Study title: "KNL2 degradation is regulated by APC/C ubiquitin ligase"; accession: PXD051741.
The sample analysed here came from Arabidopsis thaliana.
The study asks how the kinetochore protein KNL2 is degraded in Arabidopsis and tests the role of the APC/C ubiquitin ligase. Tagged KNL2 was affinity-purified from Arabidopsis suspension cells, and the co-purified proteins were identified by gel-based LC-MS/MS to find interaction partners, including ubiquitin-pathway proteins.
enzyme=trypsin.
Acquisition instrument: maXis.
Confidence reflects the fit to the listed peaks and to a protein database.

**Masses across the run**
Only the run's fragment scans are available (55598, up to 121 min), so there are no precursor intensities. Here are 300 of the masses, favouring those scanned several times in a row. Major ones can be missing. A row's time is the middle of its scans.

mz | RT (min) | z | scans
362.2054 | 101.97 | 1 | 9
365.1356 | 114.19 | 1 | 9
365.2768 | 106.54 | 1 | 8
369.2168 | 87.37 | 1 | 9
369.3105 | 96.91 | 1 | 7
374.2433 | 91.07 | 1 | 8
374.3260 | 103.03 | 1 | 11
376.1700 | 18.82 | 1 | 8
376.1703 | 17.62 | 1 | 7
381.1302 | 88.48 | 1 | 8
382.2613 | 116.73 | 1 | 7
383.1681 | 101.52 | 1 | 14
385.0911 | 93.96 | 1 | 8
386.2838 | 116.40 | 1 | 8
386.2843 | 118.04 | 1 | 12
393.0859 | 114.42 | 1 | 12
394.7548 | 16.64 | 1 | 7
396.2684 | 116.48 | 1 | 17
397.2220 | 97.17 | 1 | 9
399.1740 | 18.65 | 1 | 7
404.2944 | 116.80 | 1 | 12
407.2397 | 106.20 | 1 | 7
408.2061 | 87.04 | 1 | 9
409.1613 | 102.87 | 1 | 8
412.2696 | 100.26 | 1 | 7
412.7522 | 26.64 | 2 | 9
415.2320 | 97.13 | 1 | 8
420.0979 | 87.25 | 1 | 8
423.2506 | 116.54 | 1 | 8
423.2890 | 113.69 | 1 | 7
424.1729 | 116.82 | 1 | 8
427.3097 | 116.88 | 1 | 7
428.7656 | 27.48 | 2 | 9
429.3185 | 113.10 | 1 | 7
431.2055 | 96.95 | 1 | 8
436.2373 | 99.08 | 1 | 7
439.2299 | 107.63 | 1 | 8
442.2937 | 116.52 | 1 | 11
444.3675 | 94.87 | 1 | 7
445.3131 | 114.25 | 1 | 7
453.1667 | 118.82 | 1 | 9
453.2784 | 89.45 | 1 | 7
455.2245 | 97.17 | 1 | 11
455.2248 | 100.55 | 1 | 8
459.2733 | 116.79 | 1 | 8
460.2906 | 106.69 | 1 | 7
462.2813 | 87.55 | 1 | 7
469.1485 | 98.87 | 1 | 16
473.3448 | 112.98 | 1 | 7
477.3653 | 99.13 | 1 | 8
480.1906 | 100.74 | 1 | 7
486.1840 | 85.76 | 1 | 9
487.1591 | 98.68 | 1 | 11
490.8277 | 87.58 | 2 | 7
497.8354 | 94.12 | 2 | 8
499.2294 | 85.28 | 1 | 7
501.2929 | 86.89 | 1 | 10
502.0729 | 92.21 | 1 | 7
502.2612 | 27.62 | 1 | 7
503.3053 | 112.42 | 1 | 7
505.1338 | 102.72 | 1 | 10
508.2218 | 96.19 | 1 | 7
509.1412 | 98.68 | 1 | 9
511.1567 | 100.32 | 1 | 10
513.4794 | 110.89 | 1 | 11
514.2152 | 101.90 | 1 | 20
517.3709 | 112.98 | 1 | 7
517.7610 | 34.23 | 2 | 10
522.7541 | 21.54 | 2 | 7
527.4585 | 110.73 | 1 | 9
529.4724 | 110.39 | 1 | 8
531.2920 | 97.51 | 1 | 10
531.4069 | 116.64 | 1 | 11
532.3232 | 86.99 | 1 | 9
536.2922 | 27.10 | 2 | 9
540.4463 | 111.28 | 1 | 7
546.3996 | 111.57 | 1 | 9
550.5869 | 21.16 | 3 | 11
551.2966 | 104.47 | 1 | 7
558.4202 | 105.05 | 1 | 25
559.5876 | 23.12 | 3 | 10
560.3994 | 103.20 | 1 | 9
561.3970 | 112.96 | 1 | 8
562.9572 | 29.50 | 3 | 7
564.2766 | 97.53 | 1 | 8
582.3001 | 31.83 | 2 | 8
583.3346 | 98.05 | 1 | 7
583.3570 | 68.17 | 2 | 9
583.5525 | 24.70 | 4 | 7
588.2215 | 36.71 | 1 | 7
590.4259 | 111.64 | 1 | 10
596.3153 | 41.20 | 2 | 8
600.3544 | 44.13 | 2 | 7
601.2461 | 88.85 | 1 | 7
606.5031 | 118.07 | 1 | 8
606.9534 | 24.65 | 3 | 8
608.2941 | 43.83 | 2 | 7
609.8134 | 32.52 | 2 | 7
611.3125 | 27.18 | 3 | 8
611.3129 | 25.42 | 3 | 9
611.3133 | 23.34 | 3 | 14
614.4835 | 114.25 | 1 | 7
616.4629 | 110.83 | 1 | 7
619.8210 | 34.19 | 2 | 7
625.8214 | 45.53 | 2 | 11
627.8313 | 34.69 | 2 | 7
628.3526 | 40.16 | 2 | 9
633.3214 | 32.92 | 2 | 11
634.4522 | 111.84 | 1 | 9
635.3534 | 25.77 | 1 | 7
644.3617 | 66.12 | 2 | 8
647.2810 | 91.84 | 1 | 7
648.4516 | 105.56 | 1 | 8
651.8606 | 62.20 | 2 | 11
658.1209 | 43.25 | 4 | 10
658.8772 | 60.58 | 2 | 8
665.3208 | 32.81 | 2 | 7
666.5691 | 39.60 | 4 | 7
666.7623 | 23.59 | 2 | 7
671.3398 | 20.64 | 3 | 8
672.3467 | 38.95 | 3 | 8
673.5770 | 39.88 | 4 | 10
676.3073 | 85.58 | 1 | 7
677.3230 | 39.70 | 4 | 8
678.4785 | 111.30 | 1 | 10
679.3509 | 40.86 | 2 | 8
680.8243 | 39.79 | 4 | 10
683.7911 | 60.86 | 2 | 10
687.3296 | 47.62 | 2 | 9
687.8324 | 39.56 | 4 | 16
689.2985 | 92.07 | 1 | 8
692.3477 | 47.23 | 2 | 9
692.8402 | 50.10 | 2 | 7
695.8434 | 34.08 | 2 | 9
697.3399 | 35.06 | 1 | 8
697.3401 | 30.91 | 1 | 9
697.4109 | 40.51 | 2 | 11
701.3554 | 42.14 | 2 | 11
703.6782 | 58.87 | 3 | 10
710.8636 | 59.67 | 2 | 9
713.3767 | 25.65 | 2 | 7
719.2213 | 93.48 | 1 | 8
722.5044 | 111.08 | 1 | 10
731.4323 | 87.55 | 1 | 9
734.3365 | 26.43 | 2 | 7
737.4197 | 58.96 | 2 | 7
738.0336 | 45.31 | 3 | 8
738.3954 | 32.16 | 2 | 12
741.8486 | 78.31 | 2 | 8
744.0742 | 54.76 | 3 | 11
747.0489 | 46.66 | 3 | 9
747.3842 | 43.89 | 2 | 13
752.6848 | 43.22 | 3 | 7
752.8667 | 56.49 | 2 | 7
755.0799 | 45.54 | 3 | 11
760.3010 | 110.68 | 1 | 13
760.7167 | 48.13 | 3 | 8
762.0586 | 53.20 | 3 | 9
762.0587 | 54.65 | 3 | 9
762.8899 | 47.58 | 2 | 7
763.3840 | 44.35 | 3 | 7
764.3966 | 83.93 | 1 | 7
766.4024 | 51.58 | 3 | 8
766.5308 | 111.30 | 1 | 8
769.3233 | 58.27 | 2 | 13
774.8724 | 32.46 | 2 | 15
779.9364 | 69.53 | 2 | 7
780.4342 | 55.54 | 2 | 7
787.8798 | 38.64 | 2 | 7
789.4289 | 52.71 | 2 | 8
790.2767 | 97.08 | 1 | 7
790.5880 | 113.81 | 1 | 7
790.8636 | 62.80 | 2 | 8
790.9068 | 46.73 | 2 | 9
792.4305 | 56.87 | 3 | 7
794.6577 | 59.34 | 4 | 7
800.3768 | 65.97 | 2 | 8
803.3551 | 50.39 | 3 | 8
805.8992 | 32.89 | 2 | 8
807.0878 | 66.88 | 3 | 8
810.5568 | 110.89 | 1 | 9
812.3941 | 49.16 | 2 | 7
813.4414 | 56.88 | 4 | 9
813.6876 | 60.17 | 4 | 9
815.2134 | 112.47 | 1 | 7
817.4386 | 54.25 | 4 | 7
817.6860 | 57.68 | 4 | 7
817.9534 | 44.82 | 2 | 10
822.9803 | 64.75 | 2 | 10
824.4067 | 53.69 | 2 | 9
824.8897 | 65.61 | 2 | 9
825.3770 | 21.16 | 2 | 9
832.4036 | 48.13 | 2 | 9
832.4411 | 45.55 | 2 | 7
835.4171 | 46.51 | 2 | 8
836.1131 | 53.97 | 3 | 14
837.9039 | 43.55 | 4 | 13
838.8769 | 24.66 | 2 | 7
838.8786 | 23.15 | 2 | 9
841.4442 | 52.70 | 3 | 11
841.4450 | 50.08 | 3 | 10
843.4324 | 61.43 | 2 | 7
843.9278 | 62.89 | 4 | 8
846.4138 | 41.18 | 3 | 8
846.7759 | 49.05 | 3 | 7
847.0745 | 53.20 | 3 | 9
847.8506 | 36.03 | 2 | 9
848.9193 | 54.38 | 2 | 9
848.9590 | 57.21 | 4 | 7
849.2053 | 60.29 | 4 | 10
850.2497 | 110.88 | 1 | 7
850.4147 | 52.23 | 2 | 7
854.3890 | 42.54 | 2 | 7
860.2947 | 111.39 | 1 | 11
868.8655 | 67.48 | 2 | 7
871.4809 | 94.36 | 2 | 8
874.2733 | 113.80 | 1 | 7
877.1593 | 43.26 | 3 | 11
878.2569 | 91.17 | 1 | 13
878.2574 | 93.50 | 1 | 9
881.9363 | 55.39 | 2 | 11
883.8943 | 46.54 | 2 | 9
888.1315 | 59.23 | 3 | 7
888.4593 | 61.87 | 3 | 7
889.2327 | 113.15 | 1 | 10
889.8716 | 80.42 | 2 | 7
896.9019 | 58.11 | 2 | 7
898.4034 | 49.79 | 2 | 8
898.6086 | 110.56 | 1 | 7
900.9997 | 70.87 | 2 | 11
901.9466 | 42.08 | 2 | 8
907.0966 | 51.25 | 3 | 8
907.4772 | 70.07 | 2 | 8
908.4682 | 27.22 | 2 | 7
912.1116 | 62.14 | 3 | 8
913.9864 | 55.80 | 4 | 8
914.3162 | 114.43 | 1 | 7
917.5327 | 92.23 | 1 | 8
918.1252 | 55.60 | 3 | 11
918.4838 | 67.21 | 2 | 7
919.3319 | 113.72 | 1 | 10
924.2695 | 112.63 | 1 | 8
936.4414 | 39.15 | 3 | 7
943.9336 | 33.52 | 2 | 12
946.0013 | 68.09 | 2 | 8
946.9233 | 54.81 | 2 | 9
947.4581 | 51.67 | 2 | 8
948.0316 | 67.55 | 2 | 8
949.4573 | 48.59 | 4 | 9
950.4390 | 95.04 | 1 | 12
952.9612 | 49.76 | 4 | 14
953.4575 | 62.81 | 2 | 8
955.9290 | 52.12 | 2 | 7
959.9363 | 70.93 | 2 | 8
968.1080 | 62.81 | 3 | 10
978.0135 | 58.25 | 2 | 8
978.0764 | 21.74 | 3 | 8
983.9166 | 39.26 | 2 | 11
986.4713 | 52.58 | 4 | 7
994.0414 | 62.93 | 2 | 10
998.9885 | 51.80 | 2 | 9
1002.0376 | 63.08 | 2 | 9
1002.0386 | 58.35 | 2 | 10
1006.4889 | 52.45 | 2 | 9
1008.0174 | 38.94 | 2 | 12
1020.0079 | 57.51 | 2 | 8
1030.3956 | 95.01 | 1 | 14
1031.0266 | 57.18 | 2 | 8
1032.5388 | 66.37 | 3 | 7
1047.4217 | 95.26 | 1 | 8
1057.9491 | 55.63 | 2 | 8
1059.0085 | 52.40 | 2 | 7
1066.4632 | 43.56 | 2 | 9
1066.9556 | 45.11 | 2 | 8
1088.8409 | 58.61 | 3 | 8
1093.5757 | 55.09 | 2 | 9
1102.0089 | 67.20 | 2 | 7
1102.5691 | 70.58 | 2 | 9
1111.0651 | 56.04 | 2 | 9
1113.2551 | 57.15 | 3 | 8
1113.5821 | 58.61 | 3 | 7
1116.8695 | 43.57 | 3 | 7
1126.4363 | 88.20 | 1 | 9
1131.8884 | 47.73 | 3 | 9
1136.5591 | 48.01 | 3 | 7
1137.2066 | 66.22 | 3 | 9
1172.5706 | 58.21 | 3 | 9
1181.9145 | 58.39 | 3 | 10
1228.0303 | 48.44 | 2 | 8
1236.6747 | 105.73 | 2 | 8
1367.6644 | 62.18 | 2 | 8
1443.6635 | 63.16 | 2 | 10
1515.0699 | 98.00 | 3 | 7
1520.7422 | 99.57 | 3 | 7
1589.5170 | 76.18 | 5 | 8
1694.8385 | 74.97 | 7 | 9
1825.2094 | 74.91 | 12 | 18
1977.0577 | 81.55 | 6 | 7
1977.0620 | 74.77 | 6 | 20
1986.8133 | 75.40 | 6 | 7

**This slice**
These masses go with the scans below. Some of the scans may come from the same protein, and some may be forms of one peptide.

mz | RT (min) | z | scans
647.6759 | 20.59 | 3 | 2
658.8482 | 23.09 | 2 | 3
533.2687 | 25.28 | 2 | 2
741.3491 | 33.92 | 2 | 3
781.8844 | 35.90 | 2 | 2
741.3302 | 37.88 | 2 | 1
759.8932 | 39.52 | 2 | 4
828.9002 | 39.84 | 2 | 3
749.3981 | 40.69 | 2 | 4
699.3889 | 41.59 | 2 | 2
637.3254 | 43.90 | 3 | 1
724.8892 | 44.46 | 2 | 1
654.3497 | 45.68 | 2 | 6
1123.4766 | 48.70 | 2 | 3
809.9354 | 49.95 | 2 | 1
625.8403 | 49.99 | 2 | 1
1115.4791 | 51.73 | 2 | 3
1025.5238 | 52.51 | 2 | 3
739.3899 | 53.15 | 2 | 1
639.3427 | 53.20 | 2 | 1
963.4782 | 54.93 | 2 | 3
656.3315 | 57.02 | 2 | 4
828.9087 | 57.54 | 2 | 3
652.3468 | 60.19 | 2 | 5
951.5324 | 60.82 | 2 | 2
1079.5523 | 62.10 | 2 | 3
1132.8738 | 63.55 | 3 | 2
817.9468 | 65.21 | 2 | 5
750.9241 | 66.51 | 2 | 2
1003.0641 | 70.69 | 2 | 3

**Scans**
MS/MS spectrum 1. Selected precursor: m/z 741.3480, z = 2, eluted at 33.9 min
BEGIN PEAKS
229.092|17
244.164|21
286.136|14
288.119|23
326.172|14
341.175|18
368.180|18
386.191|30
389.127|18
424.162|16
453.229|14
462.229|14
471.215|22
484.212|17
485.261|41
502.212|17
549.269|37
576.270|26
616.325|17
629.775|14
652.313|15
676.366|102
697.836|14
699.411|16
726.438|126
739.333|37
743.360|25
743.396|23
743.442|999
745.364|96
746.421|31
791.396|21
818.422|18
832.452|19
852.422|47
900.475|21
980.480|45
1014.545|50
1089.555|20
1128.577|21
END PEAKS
Best candidate: GDTDLQLYNASER
Confidence in the match: high, 90%
Source protein: Peptidyl-prolyl cis-trans isomerase CYP57 (CYP57, Q6Q152)
Fragment matches: 389.127 b4; 462.229 y4; 484.212 b5-H2O; 502.212 b5; 576.270 y5; 739.333 y6; 743.360 b7; 852.422 y7; 980.480 y8

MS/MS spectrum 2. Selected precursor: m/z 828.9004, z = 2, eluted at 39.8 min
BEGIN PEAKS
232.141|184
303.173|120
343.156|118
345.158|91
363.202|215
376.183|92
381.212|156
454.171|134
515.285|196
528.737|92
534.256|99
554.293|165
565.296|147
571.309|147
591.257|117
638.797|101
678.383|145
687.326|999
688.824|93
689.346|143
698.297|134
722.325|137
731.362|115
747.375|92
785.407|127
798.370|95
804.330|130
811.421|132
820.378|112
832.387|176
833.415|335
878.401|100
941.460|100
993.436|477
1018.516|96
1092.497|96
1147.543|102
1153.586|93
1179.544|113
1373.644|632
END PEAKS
Best candidate: [Acetyl]-VAAPPSVPTSDSTEEK
Confidence in the match: low, 40%
Other contenders: another sequence or form [low, 60%]
Source protein: Pheophorbide a oxygenase, chloroplastic (PAO, Q9FYC2), if the peptide is right
Fragment matches: 363.202 b4-H2O; 381.212 b4; 565.296 b6; 638.797 y12 2+; 687.326 y13 2+; 820.378 precursor-NH3 2+; 993.436 y9; 1092.497 y10; 1179.544 y11; 1373.644 y13

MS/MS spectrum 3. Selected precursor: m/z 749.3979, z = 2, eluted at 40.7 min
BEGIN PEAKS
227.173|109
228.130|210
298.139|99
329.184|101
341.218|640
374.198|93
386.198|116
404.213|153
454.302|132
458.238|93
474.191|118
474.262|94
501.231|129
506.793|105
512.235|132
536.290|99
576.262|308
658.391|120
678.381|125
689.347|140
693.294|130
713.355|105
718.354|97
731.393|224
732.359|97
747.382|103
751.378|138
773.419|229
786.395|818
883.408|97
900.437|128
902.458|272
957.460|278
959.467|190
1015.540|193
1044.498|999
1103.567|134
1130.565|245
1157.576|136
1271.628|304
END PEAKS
Best candidate: ILNLSGNPIGDEGAK
Confidence in the match: very high, 99%
Source protein: T10O24.12 (Q9XIK2)
Fragment matches: 227.173 b2; 341.218 b3; 386.198 y4-H2O; 404.213 y4; 454.302 b4; 501.231 y5-H2O; 512.235 int(PIGDE); 576.262 y6; 689.347 y7; 786.395 y8; 883.408 y9-NH3; 900.437 y9; 957.460 y10; 1044.498 y11; 1157.576 y12; 1271.628 y13

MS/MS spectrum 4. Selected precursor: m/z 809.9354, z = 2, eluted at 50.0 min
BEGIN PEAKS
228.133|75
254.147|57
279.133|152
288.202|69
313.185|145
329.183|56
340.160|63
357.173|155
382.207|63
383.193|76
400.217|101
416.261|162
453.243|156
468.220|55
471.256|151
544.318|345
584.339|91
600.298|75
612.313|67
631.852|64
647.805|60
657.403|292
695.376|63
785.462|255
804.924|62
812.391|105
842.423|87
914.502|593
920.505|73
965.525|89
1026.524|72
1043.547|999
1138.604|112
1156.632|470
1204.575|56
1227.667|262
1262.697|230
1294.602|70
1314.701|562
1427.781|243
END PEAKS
Best candidate: VQEPLSTDGFSVIVK
Confidence in the match: low, 60%
Other contenders: another sequence or form [low, 40%]
Source protein: U3 snoRNP-associated protein-like YAO (YAO, Q9M0V4), if the peptide is right
Fragment matches: 228.133 b2; 329.183 a3; 357.173 b3; 631.852 y12 2+; 965.525 y9; 1262.697 y12

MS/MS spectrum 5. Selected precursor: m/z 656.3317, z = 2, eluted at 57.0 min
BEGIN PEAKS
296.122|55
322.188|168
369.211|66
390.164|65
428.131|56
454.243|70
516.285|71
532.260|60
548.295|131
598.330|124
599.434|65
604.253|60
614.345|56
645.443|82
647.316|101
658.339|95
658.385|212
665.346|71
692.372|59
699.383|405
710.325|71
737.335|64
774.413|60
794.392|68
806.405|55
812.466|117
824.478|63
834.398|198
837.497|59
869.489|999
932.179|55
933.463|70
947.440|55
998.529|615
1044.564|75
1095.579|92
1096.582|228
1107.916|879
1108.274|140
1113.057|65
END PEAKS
Best candidate: DTPEGLTYLFR
Confidence in the match: very high, 99%
Source protein: Probable serine/threonine-protein phosphatase 2A regulatory subunit B'' subunit TON2 (TON2, Q9FEE2)
Fragment matches: 296.122 b3-H2O; 322.188 y2; 548.295 y9 2+; 598.330 y4; 699.383 y5; 812.466 y6; 869.489 y7; 998.529 y8; 1095.579 y9

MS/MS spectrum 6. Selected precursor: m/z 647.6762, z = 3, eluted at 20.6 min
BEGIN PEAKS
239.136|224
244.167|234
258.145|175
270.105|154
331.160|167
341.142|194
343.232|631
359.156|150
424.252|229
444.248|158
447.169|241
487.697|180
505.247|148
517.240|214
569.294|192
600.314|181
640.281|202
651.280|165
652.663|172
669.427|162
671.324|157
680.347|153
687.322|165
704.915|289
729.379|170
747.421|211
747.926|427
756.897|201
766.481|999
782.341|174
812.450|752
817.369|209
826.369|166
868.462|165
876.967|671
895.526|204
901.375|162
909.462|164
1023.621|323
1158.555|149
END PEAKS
Best candidate: TSEESAAEIKEPPTKPVK
Confidence in the match: high, 90%
Source protein: Peptidyl-prolyl cis-trans isomerase CYP57 (CYP57, Q6Q152)
Fragment matches: 258.145 int(KE); 343.232 y3; 359.156 int(ESAA); 424.252 int(PPTK); 447.169 b4; 669.427 y6; 747.926 y14 2+; 766.481 y7; 812.450 y15 2+; 868.462 y16-NH3 2+; 876.967 y16 2+; 895.526 y8; 1023.621 y9

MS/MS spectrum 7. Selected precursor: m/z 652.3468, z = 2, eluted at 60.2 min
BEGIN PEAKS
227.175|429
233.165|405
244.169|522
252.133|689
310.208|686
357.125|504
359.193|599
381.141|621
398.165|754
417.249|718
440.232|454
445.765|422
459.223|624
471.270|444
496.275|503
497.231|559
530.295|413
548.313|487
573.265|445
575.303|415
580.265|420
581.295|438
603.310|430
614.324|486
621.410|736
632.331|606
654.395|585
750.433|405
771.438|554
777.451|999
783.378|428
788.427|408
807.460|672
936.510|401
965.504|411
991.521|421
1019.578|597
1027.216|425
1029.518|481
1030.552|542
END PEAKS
Best candidate: no peptide assigned

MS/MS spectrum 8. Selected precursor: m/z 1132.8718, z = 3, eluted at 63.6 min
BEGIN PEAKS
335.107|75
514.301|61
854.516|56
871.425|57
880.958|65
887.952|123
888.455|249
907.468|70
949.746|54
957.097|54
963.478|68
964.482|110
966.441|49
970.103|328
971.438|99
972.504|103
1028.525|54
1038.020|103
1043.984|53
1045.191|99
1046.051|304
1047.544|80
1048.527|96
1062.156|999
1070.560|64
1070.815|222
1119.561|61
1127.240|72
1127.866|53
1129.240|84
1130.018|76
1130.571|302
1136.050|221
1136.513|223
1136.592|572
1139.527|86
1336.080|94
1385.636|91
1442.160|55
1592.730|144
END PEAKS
Best candidate: VIPGFLVQGGDPTGSGTGGDSIYGGVFADEFHSR
Confidence in the match: low, 60%
Other contenders: another sequence or form [low, 40%]
Source protein: Peptidyl-prolyl cis-trans isomerase CYP57 (CYP57, Q6Q152), if the peptide is right
Fragment matches: 514.301 b5; 854.516 b8; 1062.156 y32 3+; 1336.080 y27 2+; 1442.160 y29 2+; 1592.730 y32 2+

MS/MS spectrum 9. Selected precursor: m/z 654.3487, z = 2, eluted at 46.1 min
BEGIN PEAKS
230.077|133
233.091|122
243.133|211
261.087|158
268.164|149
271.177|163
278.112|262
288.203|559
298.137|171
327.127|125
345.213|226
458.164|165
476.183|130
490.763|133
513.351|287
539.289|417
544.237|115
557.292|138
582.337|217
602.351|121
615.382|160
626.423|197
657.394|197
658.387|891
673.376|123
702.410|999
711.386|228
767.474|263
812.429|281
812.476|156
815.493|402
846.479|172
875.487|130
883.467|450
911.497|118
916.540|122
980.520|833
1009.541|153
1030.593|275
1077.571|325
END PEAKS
Best candidate: YNNTISVLDLR
Confidence in the match: very high, 99%
Source protein: T10O24.12 (Q9XIK2)
Fragment matches: 261.087 b2-NH3; 271.177 y2-NH3; 278.112 b2; 288.203 y2; 476.183 b4-NH3; 615.382 y5; 702.410 y6; 815.493 y7; 916.540 y8; 1030.593 y9

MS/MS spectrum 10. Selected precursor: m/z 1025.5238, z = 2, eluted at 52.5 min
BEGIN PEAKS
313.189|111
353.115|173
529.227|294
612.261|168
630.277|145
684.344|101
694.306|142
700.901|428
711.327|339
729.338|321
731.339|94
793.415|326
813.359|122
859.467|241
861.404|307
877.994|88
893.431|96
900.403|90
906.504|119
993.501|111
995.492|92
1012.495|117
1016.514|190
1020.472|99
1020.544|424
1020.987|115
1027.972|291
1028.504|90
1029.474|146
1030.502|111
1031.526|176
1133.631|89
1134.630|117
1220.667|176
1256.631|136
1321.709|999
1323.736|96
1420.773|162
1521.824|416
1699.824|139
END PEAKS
Best candidate: ANEDVTVTSINLGNNFITK
Confidence in the match: high, 90%
Source protein: T10O24.12 (Q9XIK2)
Fragment matches: 529.227 b5; 612.261 b6-H2O; 630.277 b6; 711.327 b7-H2O; 729.338 b7; 793.415 y7; 813.359 b8-NH3; 859.467 y16-H2O 2+; 900.403 b9-NH3; 906.504 y8; 1012.495 b10-H2O; 1016.514 precursor-H2O 2+; 1020.544 y9; 1030.502 b10; 1133.631 y10; 1134.630 y10 M+1; 1220.667 y11; 1321.709 y12; 1420.773 y13; 1521.824 y14

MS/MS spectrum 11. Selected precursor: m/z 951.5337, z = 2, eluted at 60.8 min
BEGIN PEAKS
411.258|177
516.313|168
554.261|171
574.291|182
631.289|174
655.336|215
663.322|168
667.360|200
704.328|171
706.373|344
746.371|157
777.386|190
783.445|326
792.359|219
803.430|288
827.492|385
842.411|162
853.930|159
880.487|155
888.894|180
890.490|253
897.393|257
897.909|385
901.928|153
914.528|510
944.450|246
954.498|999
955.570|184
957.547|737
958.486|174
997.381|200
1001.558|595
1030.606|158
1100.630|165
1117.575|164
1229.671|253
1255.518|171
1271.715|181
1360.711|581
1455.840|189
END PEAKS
Best candidate: LLTTLMEVSSPTIIVER
Confidence in the match: high, 90%
Source protein: CLIP-associated protein (CLASP, Q8RWY6)
Fragment matches: 411.258 b4-H2O; 516.313 y4; 827.492 y7; 914.528 y8; 1001.558 y9; 1100.630 y10; 1229.671 y11; 1360.711 y12

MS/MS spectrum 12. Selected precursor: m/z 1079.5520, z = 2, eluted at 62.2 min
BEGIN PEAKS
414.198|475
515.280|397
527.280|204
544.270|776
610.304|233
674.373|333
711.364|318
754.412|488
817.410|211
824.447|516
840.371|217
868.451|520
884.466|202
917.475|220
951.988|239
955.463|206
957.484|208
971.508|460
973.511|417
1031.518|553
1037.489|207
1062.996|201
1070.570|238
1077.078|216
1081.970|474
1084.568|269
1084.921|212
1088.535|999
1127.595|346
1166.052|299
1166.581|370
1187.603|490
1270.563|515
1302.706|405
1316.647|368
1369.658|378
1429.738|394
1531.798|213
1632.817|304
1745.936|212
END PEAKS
Best candidate: DNAIITTLEVGYNPIGPDGAK
Confidence in the match: very high, 99%
Source protein: T10O24.12 (Q9XIK2)
Fragment matches: 414.198 b4; 527.280 b5; 544.270 y6; 711.364 b7-H2O; 754.412 y8; 824.447 b8-H2O; 868.451 y9; 971.508 b9; 1031.518 y10; 1070.570 b10; 1088.535 y11; 1127.595 b11; 1187.603 y12; 1316.647 y13; 1429.738 y14

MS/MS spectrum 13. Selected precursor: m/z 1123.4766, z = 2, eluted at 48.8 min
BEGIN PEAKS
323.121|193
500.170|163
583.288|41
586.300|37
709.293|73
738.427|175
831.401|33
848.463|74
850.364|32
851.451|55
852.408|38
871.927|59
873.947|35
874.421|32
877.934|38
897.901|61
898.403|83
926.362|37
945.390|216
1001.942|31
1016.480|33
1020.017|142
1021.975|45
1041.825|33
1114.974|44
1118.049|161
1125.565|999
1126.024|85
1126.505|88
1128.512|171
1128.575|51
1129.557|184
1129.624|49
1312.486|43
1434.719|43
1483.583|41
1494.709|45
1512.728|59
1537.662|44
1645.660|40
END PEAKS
Best candidate: ENIPFYGIDC[Carbamidomethyl]NDVGTNDM[Oxidation]R
Confidence in the match: high, 90%
Source protein: T-complex protein 1 subunit epsilon (CCT5, O04450)
Fragment matches: 583.288 b5-H2O; 709.293 y6; 945.390 y16 2+; 1001.942 y17 2+; 1114.974 precursor-NH3 2+; 1312.486 y11; 1537.662 b13; 1645.660 y14

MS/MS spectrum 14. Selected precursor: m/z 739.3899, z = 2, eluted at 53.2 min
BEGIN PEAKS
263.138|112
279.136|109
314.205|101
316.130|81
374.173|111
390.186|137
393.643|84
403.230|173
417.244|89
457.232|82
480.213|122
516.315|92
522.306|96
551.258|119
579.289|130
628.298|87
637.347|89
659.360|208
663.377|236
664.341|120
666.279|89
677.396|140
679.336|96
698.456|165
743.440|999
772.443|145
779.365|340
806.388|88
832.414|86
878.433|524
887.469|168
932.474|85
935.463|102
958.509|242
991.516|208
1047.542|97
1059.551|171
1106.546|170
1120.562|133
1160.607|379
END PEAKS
Best candidate: GFLTTADIHSLFR
Confidence in the match: very high, 99%
Source protein: Probable serine/threonine-protein phosphatase 2A regulatory subunit B'' subunit TON2 (TON2, Q9FEE2)
Fragment matches: 522.306 y4; 637.347 y11 2+; 659.360 y5; 772.443 y6; 887.469 y7; 958.509 y8; 1059.551 y9; 1160.607 y10

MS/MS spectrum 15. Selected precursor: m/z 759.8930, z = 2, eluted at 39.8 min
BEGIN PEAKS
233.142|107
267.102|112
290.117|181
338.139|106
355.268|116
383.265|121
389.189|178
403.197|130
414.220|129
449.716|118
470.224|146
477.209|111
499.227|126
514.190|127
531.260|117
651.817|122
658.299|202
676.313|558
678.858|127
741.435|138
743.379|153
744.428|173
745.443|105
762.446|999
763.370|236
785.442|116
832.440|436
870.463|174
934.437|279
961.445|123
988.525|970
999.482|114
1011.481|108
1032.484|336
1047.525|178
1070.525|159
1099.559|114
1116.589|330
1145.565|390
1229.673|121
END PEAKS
Best candidate: AAM[Oxidation]LQGVSEVAEAVK
Confidence in the match: high, 90%
Source protein: Chaperonin CPN60-like 2, mitochondrial (At3g13860, Q93ZM7)
Fragment matches: 290.117 b3; 403.197 b4; 531.260 b5; 832.440 y8; 988.525 y10; 1099.559 y11-NH3; 1116.589 y11; 1229.673 y12

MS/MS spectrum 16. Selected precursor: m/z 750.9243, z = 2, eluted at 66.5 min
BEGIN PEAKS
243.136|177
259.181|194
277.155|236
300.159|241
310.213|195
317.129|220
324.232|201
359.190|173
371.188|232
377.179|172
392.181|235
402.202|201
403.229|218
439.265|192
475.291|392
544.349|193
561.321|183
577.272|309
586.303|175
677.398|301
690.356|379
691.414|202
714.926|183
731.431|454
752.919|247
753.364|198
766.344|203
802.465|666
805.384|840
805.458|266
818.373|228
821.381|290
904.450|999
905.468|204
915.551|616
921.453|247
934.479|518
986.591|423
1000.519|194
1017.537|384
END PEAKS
Best candidate: VGINMAIAAVVSDLK
Confidence in the match: high, 90%
Source protein: Chaperonin CPN60-like 2, mitochondrial (At3g13860, Q93ZM7)
Fragment matches: 317.129 int(NMA); 561.321 y5; 586.303 b6; 731.431 y7; 802.465 y8; 915.551 y9; 986.591 y10

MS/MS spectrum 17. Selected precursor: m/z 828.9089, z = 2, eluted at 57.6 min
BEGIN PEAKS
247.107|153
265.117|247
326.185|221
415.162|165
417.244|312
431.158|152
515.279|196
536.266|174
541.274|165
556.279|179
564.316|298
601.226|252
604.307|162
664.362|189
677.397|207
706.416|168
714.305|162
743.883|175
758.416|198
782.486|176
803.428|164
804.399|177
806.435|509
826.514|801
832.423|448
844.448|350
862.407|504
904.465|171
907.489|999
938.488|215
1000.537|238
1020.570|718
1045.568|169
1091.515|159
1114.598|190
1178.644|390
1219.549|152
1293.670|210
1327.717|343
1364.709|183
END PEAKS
Best candidate: EYADGTLTEIFIER
Confidence in the match: very high, 99%
Source protein: Probable serine/threonine-protein phosphatase 2A regulatory subunit B'' subunit TON2 (TON2, Q9FEE2)
Fragment matches: 265.117 a2; 417.244 y3; 564.316 y4; 677.397 y5; 806.435 y6; 907.489 y7; 1020.570 y8; 1178.644 y10; 1293.670 y11; 1364.709 y12

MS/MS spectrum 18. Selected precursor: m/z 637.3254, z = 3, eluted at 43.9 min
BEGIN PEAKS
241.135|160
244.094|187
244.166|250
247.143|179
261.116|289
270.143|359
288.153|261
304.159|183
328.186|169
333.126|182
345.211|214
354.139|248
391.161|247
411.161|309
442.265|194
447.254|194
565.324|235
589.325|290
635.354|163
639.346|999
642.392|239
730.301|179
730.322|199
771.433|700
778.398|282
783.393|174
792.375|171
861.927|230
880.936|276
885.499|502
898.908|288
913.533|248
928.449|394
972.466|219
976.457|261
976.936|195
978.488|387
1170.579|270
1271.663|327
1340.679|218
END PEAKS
Best candidate: VVENQGLLESMDHLTPK
Confidence in the match: high, 90%
Source protein: Sequence-specific DNA binding transcription factor (HRA1, Q8RWY5)
Fragment matches: 244.166 y2; 328.186 b3; 345.211 y3; 783.393 b14 2+; 928.449 y8; 1170.579 y10; 1340.679 y12

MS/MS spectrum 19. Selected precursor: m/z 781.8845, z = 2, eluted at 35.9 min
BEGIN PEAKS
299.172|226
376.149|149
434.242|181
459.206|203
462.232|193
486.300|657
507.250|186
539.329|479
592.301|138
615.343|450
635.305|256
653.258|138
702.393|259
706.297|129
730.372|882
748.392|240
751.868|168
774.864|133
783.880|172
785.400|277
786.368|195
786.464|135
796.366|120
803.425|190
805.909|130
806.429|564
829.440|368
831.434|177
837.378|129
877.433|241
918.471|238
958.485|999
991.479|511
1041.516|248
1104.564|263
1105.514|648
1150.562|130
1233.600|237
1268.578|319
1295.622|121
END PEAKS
Best candidate: SEIELNELQSSGTR
Confidence in the match: very high, 99%
Source protein: Sequence-specific DNA binding transcription factor (HRA1, Q8RWY5)
Fragment matches: 459.206 b4; 507.250 y5; 635.305 y6; 748.392 y7; 877.433 y8; 991.479 y9; 1104.564 y10; 1233.600 y11

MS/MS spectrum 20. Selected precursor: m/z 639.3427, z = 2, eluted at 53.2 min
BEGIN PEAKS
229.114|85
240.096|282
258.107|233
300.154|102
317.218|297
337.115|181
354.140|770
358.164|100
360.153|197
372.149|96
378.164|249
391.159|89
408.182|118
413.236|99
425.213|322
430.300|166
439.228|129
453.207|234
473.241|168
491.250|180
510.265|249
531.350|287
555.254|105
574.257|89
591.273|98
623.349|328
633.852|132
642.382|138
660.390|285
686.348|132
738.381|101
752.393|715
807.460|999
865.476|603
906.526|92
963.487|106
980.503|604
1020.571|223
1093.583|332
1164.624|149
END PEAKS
Best candidate: EQNVFETLIGK
Confidence in the match: high, 90%
Source protein: T-complex protein 1 subunit epsilon (CCT5, O04450)
Fragment matches: 240.096 b2-H2O; 258.107 b2; 317.218 y3; 354.140 b3-H2O; 360.153 int(FET-H2O); 372.149 b3; 378.164 int(FET); 430.300 y4; 453.207 b4-H2O; 491.250 int(FETL); 531.350 y5; 642.382 y6-H2O; 660.390 y6; 807.460 y7; 906.526 y8; 1020.571 y9
Apparently also in the isolation window: LALDLEIATYR, 2+, precursor 639.36. Ions: 413.236 b4; 439.228 y3; 510.265 y4; 623.349 y5; 752.393 y6; 865.476 y7; 980.503 y8; 1093.583 y9; 1164.624 y10

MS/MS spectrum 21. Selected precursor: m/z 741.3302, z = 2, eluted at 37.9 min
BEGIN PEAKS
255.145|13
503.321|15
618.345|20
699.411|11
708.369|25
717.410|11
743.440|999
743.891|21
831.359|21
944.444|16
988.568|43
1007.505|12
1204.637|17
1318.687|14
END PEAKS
Best candidate: YGTSELYSGSFDR
Confidence in the match: low, 60%
Other contenders: another sequence or form [low, 40%]
Source protein: U3 snoRNP-associated protein-like YAO (YAO, Q9M0V4), if the peptide is right
Fragment matches: 831.359 y7; 944.444 y8

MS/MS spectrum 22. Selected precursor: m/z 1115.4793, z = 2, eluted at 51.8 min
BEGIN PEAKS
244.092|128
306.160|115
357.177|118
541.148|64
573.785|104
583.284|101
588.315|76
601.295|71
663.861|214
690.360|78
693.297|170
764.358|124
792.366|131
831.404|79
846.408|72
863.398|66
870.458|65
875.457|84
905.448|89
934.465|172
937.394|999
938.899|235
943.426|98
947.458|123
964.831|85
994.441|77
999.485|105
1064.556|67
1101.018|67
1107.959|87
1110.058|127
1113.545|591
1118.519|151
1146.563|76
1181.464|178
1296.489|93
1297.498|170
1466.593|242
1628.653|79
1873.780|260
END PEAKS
Relative to scan 13, the neutral mass is about 15.99 Da lighter. Moved by the same mass, divided by the ion's charge: scan 13's y6 to 693.297, y11 to 1296.489, y16 2+ to 937.394.
Best candidate: ENIPFYGIDC[Carbamidomethyl]NDVGTNDMR
Confidence in the match: very high, 99%
Source protein: T-complex protein 1 subunit epsilon (CCT5, O04450)
Fragment matches: 244.092 b2; 306.160 y2; 357.177 b3; 583.284 b5-H2O; 601.295 b5; 693.297 y6; 764.358 b6; 792.366 y7; 934.465 b8; 937.394 y16 2+; 1181.464 y10; 1296.489 y11; 1466.593 y13; 1873.780 y16

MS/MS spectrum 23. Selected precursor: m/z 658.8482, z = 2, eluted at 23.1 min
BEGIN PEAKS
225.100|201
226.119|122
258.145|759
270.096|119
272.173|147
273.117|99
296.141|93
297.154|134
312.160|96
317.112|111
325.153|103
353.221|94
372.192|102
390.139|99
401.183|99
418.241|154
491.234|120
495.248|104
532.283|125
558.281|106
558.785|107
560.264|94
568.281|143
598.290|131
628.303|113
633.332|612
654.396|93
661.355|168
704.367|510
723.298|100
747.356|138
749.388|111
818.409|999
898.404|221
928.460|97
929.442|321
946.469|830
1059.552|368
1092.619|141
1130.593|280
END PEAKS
Best candidate: SVALQNATNSGVR
Confidence in the match: very high, 99%
Source protein: Vacuolar protein sorting-associated protein 45 homolog (VPS45, O49048)
Fragment matches: 258.145 b3; 353.221 b4-H2O; 418.241 y4; 532.283 y5; 633.332 y6; 704.367 y7; 818.409 y8; 928.460 y9-H2O; 929.442 y9-NH3; 946.469 y9; 1059.552 y10; 1130.593 y11

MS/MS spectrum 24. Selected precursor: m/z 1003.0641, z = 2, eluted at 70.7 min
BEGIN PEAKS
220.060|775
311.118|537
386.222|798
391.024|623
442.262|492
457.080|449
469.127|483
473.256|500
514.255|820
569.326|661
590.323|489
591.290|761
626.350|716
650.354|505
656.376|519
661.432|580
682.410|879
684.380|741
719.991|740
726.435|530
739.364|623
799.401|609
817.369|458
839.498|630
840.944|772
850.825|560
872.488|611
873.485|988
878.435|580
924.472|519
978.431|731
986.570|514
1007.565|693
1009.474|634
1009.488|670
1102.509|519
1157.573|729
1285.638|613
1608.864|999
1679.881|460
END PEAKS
Best candidate: VILAPILQMLNDPNQAVR
Confidence in the match: high, 90%
Source protein: CLIP-associated protein (CLASP, Q8RWY6)
Fragment matches: 684.380 y6; 799.401 y7; 1009.488 y9-NH3; 1157.573 y10; 1285.638 y11; 1608.864 y14; 1679.881 y15

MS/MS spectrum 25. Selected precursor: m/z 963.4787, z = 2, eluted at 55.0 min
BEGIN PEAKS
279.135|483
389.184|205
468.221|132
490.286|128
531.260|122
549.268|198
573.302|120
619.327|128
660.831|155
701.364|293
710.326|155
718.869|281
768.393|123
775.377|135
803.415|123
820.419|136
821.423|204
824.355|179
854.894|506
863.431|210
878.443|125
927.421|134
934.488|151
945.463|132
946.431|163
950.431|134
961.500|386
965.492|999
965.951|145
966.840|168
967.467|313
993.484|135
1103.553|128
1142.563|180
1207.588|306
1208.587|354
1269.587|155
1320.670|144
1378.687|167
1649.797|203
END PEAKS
Best candidate: YIGSGAGLGSEALMELETK
Confidence in the match: high, 90%
Source protein: Probable serine/threonine-protein phosphatase 2A regulatory subunit B'' subunit TON2 (TON2, Q9FEE2)
Fragment matches: 490.286 y4; 531.260 b6-H2O; 549.268 b6; 619.327 y5; 660.831 y12 2+; 701.364 b8-H2O; 863.431 b10; 934.488 y8; 1207.588 y11; 1208.587 y11 M+1; 1320.670 y12; 1649.797 y17

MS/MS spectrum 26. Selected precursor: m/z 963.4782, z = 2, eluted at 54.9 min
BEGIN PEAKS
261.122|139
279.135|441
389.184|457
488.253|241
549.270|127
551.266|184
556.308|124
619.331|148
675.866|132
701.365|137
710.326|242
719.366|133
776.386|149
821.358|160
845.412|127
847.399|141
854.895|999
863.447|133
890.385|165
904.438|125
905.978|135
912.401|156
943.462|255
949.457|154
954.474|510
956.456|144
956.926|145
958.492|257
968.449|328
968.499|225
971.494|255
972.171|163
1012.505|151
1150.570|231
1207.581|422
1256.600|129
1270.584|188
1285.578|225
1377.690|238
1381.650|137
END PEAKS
The same precursor as scan 25 and at about the same time. Shared peaks include that scan's b6, y5 and y11.
Best candidate: YIGSGAGLGSEALMELETK
Confidence in the match: high, 90%
Source protein: Probable serine/threonine-protein phosphatase 2A regulatory subunit B'' subunit TON2 (TON2, Q9FEE2)
Fragment matches: 549.270 b6; 619.331 y5; 701.365 b8-H2O; 719.366 b8; 776.386 b9; 845.412 b10-H2O; 863.447 y7; 954.474 precursor-H2O 2+; 1150.570 y10; 1207.581 y11; 1377.690 y13

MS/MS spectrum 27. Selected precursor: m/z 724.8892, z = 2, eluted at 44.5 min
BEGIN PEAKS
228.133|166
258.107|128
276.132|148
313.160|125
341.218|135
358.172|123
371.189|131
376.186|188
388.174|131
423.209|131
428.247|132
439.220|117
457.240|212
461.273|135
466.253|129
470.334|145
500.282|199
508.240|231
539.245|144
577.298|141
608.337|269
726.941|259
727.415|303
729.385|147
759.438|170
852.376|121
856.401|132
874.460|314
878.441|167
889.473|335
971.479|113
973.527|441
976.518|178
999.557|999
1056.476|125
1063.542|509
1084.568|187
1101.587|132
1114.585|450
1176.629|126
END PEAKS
Best candidate: TVFQVDQGLGIGSK
Confidence in the match: high, 90%
Source protein: Protein TOC75-3, chloroplastic (TOC75-3, Q9STE8)
Fragment matches: 461.273 y5; 759.438 y8; 874.460 y9; 971.479 b9-NH3; 973.527 y10; 1084.568 y11-NH3; 1101.587 y11

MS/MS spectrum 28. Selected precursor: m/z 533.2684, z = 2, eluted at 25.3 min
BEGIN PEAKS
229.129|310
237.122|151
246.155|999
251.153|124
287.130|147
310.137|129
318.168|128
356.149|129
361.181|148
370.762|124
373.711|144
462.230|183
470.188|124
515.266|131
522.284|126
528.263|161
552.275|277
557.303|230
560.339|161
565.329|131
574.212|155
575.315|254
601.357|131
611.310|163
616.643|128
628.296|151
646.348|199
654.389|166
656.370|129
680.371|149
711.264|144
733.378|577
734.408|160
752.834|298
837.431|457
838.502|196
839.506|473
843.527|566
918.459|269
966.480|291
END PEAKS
Best candidate: FGQSALTDAR
Confidence in the match: very high, 99%
Source protein: T10O24.12 (Q9XIK2)
Fragment matches: 229.129 y2-NH3; 246.155 y2; 361.181 y3; 462.230 y4; 557.303 y5-H2O; 575.315 y5; 646.348 y6; 733.378 y7; 918.459 y9

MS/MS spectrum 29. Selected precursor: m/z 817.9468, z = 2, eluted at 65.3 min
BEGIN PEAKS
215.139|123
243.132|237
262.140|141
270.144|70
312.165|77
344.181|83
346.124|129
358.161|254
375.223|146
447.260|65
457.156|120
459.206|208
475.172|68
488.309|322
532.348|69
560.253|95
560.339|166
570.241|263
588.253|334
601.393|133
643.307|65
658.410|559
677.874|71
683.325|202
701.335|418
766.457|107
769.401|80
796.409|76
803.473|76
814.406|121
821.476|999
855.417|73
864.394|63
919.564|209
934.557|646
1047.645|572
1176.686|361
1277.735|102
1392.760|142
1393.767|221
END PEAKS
Best candidate: LEDTELIYGILIDK
Confidence in the match: very high, 99%
Source protein: T-complex protein 1 subunit epsilon (CCT5, O04450)
Fragment matches: 215.139 a2; 243.132 b2; 262.140 y2; 344.181 int(TEL); 346.124 int(EDT); 358.161 b3; 375.223 y3; 447.260 int(LIYG); 459.206 b4; 488.309 y4; 560.253 a5; 570.241 b5-H2O; 588.253 b5; 601.393 y5; 658.410 y6; 683.325 b6-H2O; 701.335 b6; 796.409 b7-H2O; 803.473 y7-H2O; 821.476 y7; 934.557 y8; 1047.645 y9; 1176.686 y10; 1277.735 y11; 1392.760 y12; 1393.767 y12 M+1

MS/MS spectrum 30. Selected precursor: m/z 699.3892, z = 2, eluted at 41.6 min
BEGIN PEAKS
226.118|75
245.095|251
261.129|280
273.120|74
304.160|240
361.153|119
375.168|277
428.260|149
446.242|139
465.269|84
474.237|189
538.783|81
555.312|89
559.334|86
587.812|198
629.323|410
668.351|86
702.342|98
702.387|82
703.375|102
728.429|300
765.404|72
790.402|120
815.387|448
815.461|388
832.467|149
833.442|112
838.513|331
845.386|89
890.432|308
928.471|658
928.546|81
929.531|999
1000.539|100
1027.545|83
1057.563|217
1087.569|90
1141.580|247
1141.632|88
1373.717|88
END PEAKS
Best candidate: QLVGPLSTQLADR
Confidence in the match: high, 90%
Source protein: CLIP-associated protein (CLASP, Q8RWY6)
Fragment matches: 273.120 y2-NH3; 703.375 y6; 790.402 y7; 1000.539 y9; 1057.563 y10

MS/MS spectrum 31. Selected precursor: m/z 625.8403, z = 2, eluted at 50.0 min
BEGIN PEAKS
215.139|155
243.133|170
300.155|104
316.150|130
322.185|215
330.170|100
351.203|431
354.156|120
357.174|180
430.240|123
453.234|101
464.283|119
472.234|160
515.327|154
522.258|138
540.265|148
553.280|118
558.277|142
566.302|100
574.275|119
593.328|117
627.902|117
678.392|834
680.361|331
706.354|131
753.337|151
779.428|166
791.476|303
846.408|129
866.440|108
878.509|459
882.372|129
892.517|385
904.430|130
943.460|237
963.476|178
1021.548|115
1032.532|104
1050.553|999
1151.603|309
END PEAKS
Best candidate: VTGDSIYNLLR
Confidence in the match: very high, 99%
Source protein: Peptidyl-prolyl cis-trans isomerase CYP57 (CYP57, Q6Q152)
Fragment matches: 316.150 int(DSI); 515.327 y4; 678.392 y5; 791.476 y6; 878.509 y7; 963.476 b9; 1050.553 y9; 1151.603 y10
Apparently also in the isolation window: VQEIVSEIFGK, 2+, precursor 624.84. Ions: 351.203 y3; 357.174 b3; 464.283 y4; 593.328 y5; 680.361 y6; 779.428 y7; 892.517 y8; 1021.548 y9

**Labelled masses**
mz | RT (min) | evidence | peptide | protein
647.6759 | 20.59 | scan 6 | TSEESAAEIKEPPTKPVK | CYP57
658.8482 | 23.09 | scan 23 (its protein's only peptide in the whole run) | SVALQNATNSGVR | VPS45 (rests on one peptide)
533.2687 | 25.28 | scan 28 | FGQSALTDAR | T10O24.12 (Q9XIK2)
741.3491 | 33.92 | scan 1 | GDTDLQLYNASER | CYP57
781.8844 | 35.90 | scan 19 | SEIELNELQSSGTR | HRA1
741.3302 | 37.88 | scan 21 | YGTSELYSGSFDR (uncertain) | YAO, if the peptide is right
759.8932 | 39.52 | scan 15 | AAM[Oxidation]LQGVSEVAEAVK | At3g13860
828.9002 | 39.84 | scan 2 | [Acetyl]-VAAPPSVPTSDSTEEK (only a guess) | PAO, if the peptide is right
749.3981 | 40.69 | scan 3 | ILNLSGNPIGDEGAK | T10O24.12 (Q9XIK2)
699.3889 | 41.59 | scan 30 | QLVGPLSTQLADR | CLASP
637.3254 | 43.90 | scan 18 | VVENQGLLESMDHLTPK | HRA1
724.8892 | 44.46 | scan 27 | TVFQVDQGLGIGSK | TOC75-3
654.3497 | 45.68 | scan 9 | YNNTISVLDLR | T10O24.12 (Q9XIK2)
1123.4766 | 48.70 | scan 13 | ENIPFYGIDC[Carbamidomethyl]NDVGTNDM[Oxidation]R | CCT5
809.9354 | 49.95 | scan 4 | VQEPLSTDGFSVIVK (uncertain) | YAO, if the peptide is right
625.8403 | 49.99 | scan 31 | VTGDSIYNLLR | CYP57
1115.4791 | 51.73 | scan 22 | ENIPFYGIDC[Carbamidomethyl]NDVGTNDMR | CCT5
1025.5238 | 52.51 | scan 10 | ANEDVTVTSINLGNNFITK | T10O24.12 (Q9XIK2)
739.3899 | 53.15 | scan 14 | GFLTTADIHSLFR | TON2
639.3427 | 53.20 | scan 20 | EQNVFETLIGK | CCT5
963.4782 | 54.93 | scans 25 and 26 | YIGSGAGLGSEALMELETK | TON2
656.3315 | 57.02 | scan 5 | DTPEGLTYLFR | TON2
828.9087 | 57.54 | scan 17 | EYADGTLTEIFIER | TON2
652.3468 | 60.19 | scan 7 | unknown | -
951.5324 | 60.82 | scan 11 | LLTTLMEVSSPTIIVER | CLASP
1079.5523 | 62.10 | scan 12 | DNAIITTLEVGYNPIGPDGAK | T10O24.12 (Q9XIK2)
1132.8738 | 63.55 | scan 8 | VIPGFLVQGGDPTGSGTGGDSIYGGVFADEFHSR (uncertain) | CYP57, if the peptide is right
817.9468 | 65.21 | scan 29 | LEDTELIYGILIDK | CCT5
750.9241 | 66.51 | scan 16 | VGINMAIAAVVSDLK | At3g13860
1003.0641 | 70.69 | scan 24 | VILAPILQMLNDPNQAVR | CLASP

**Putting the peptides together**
- Scans 1, 6 and 31: 3 peptides of Peptidyl-prolyl cis-trans isomerase CYP57 (CYP57, Q6Q152). These scans cover residues 134-144, 184-201 and 372-384 of its 504 residues. Scan 8 may belong here too.
- Scans 3, 9, 10, 12 and 28: 5 peptides of T10O24.12 (Q9XIK2). These scans cover residues 231-245, 492-512, 581-591 and 638-666 of its 681 residues.
- Scans 5, 14, 17, 25 and 26: 4 peptides of Probable serine/threonine-protein phosphatase 2A regulatory subunit B'' subunit TON2 (TON2, Q9FEE2). These scans cover residues 34-52, 321-334, 369-379 and 387-399 of its 480 residues.
- Scans 11, 24 and 30: 3 peptides of CLIP-associated protein (CLASP, Q8RWY6). These scans cover residues 105-121, 159-176 and 330-342 of its 1439 residues.
- Scans 13, 20, 22 and 29: 3 peptides of T-complex protein 1 subunit epsilon (CCT5, O04450). These scans cover residues 215-228 and 480-509 of its 535 residues.
- Scans 15 and 16: 2 peptides of Chaperonin CPN60-like 2, mitochondrial (At3g13860, Q93ZM7). These scans cover residues 44-58 and 148-162 of its 572 residues.
- Scans 18 and 19: 2 peptides of Sequence-specific DNA binding transcription factor (HRA1, Q8RWY5). These scans cover residues 201-217 and 410-423 of its 431 residues.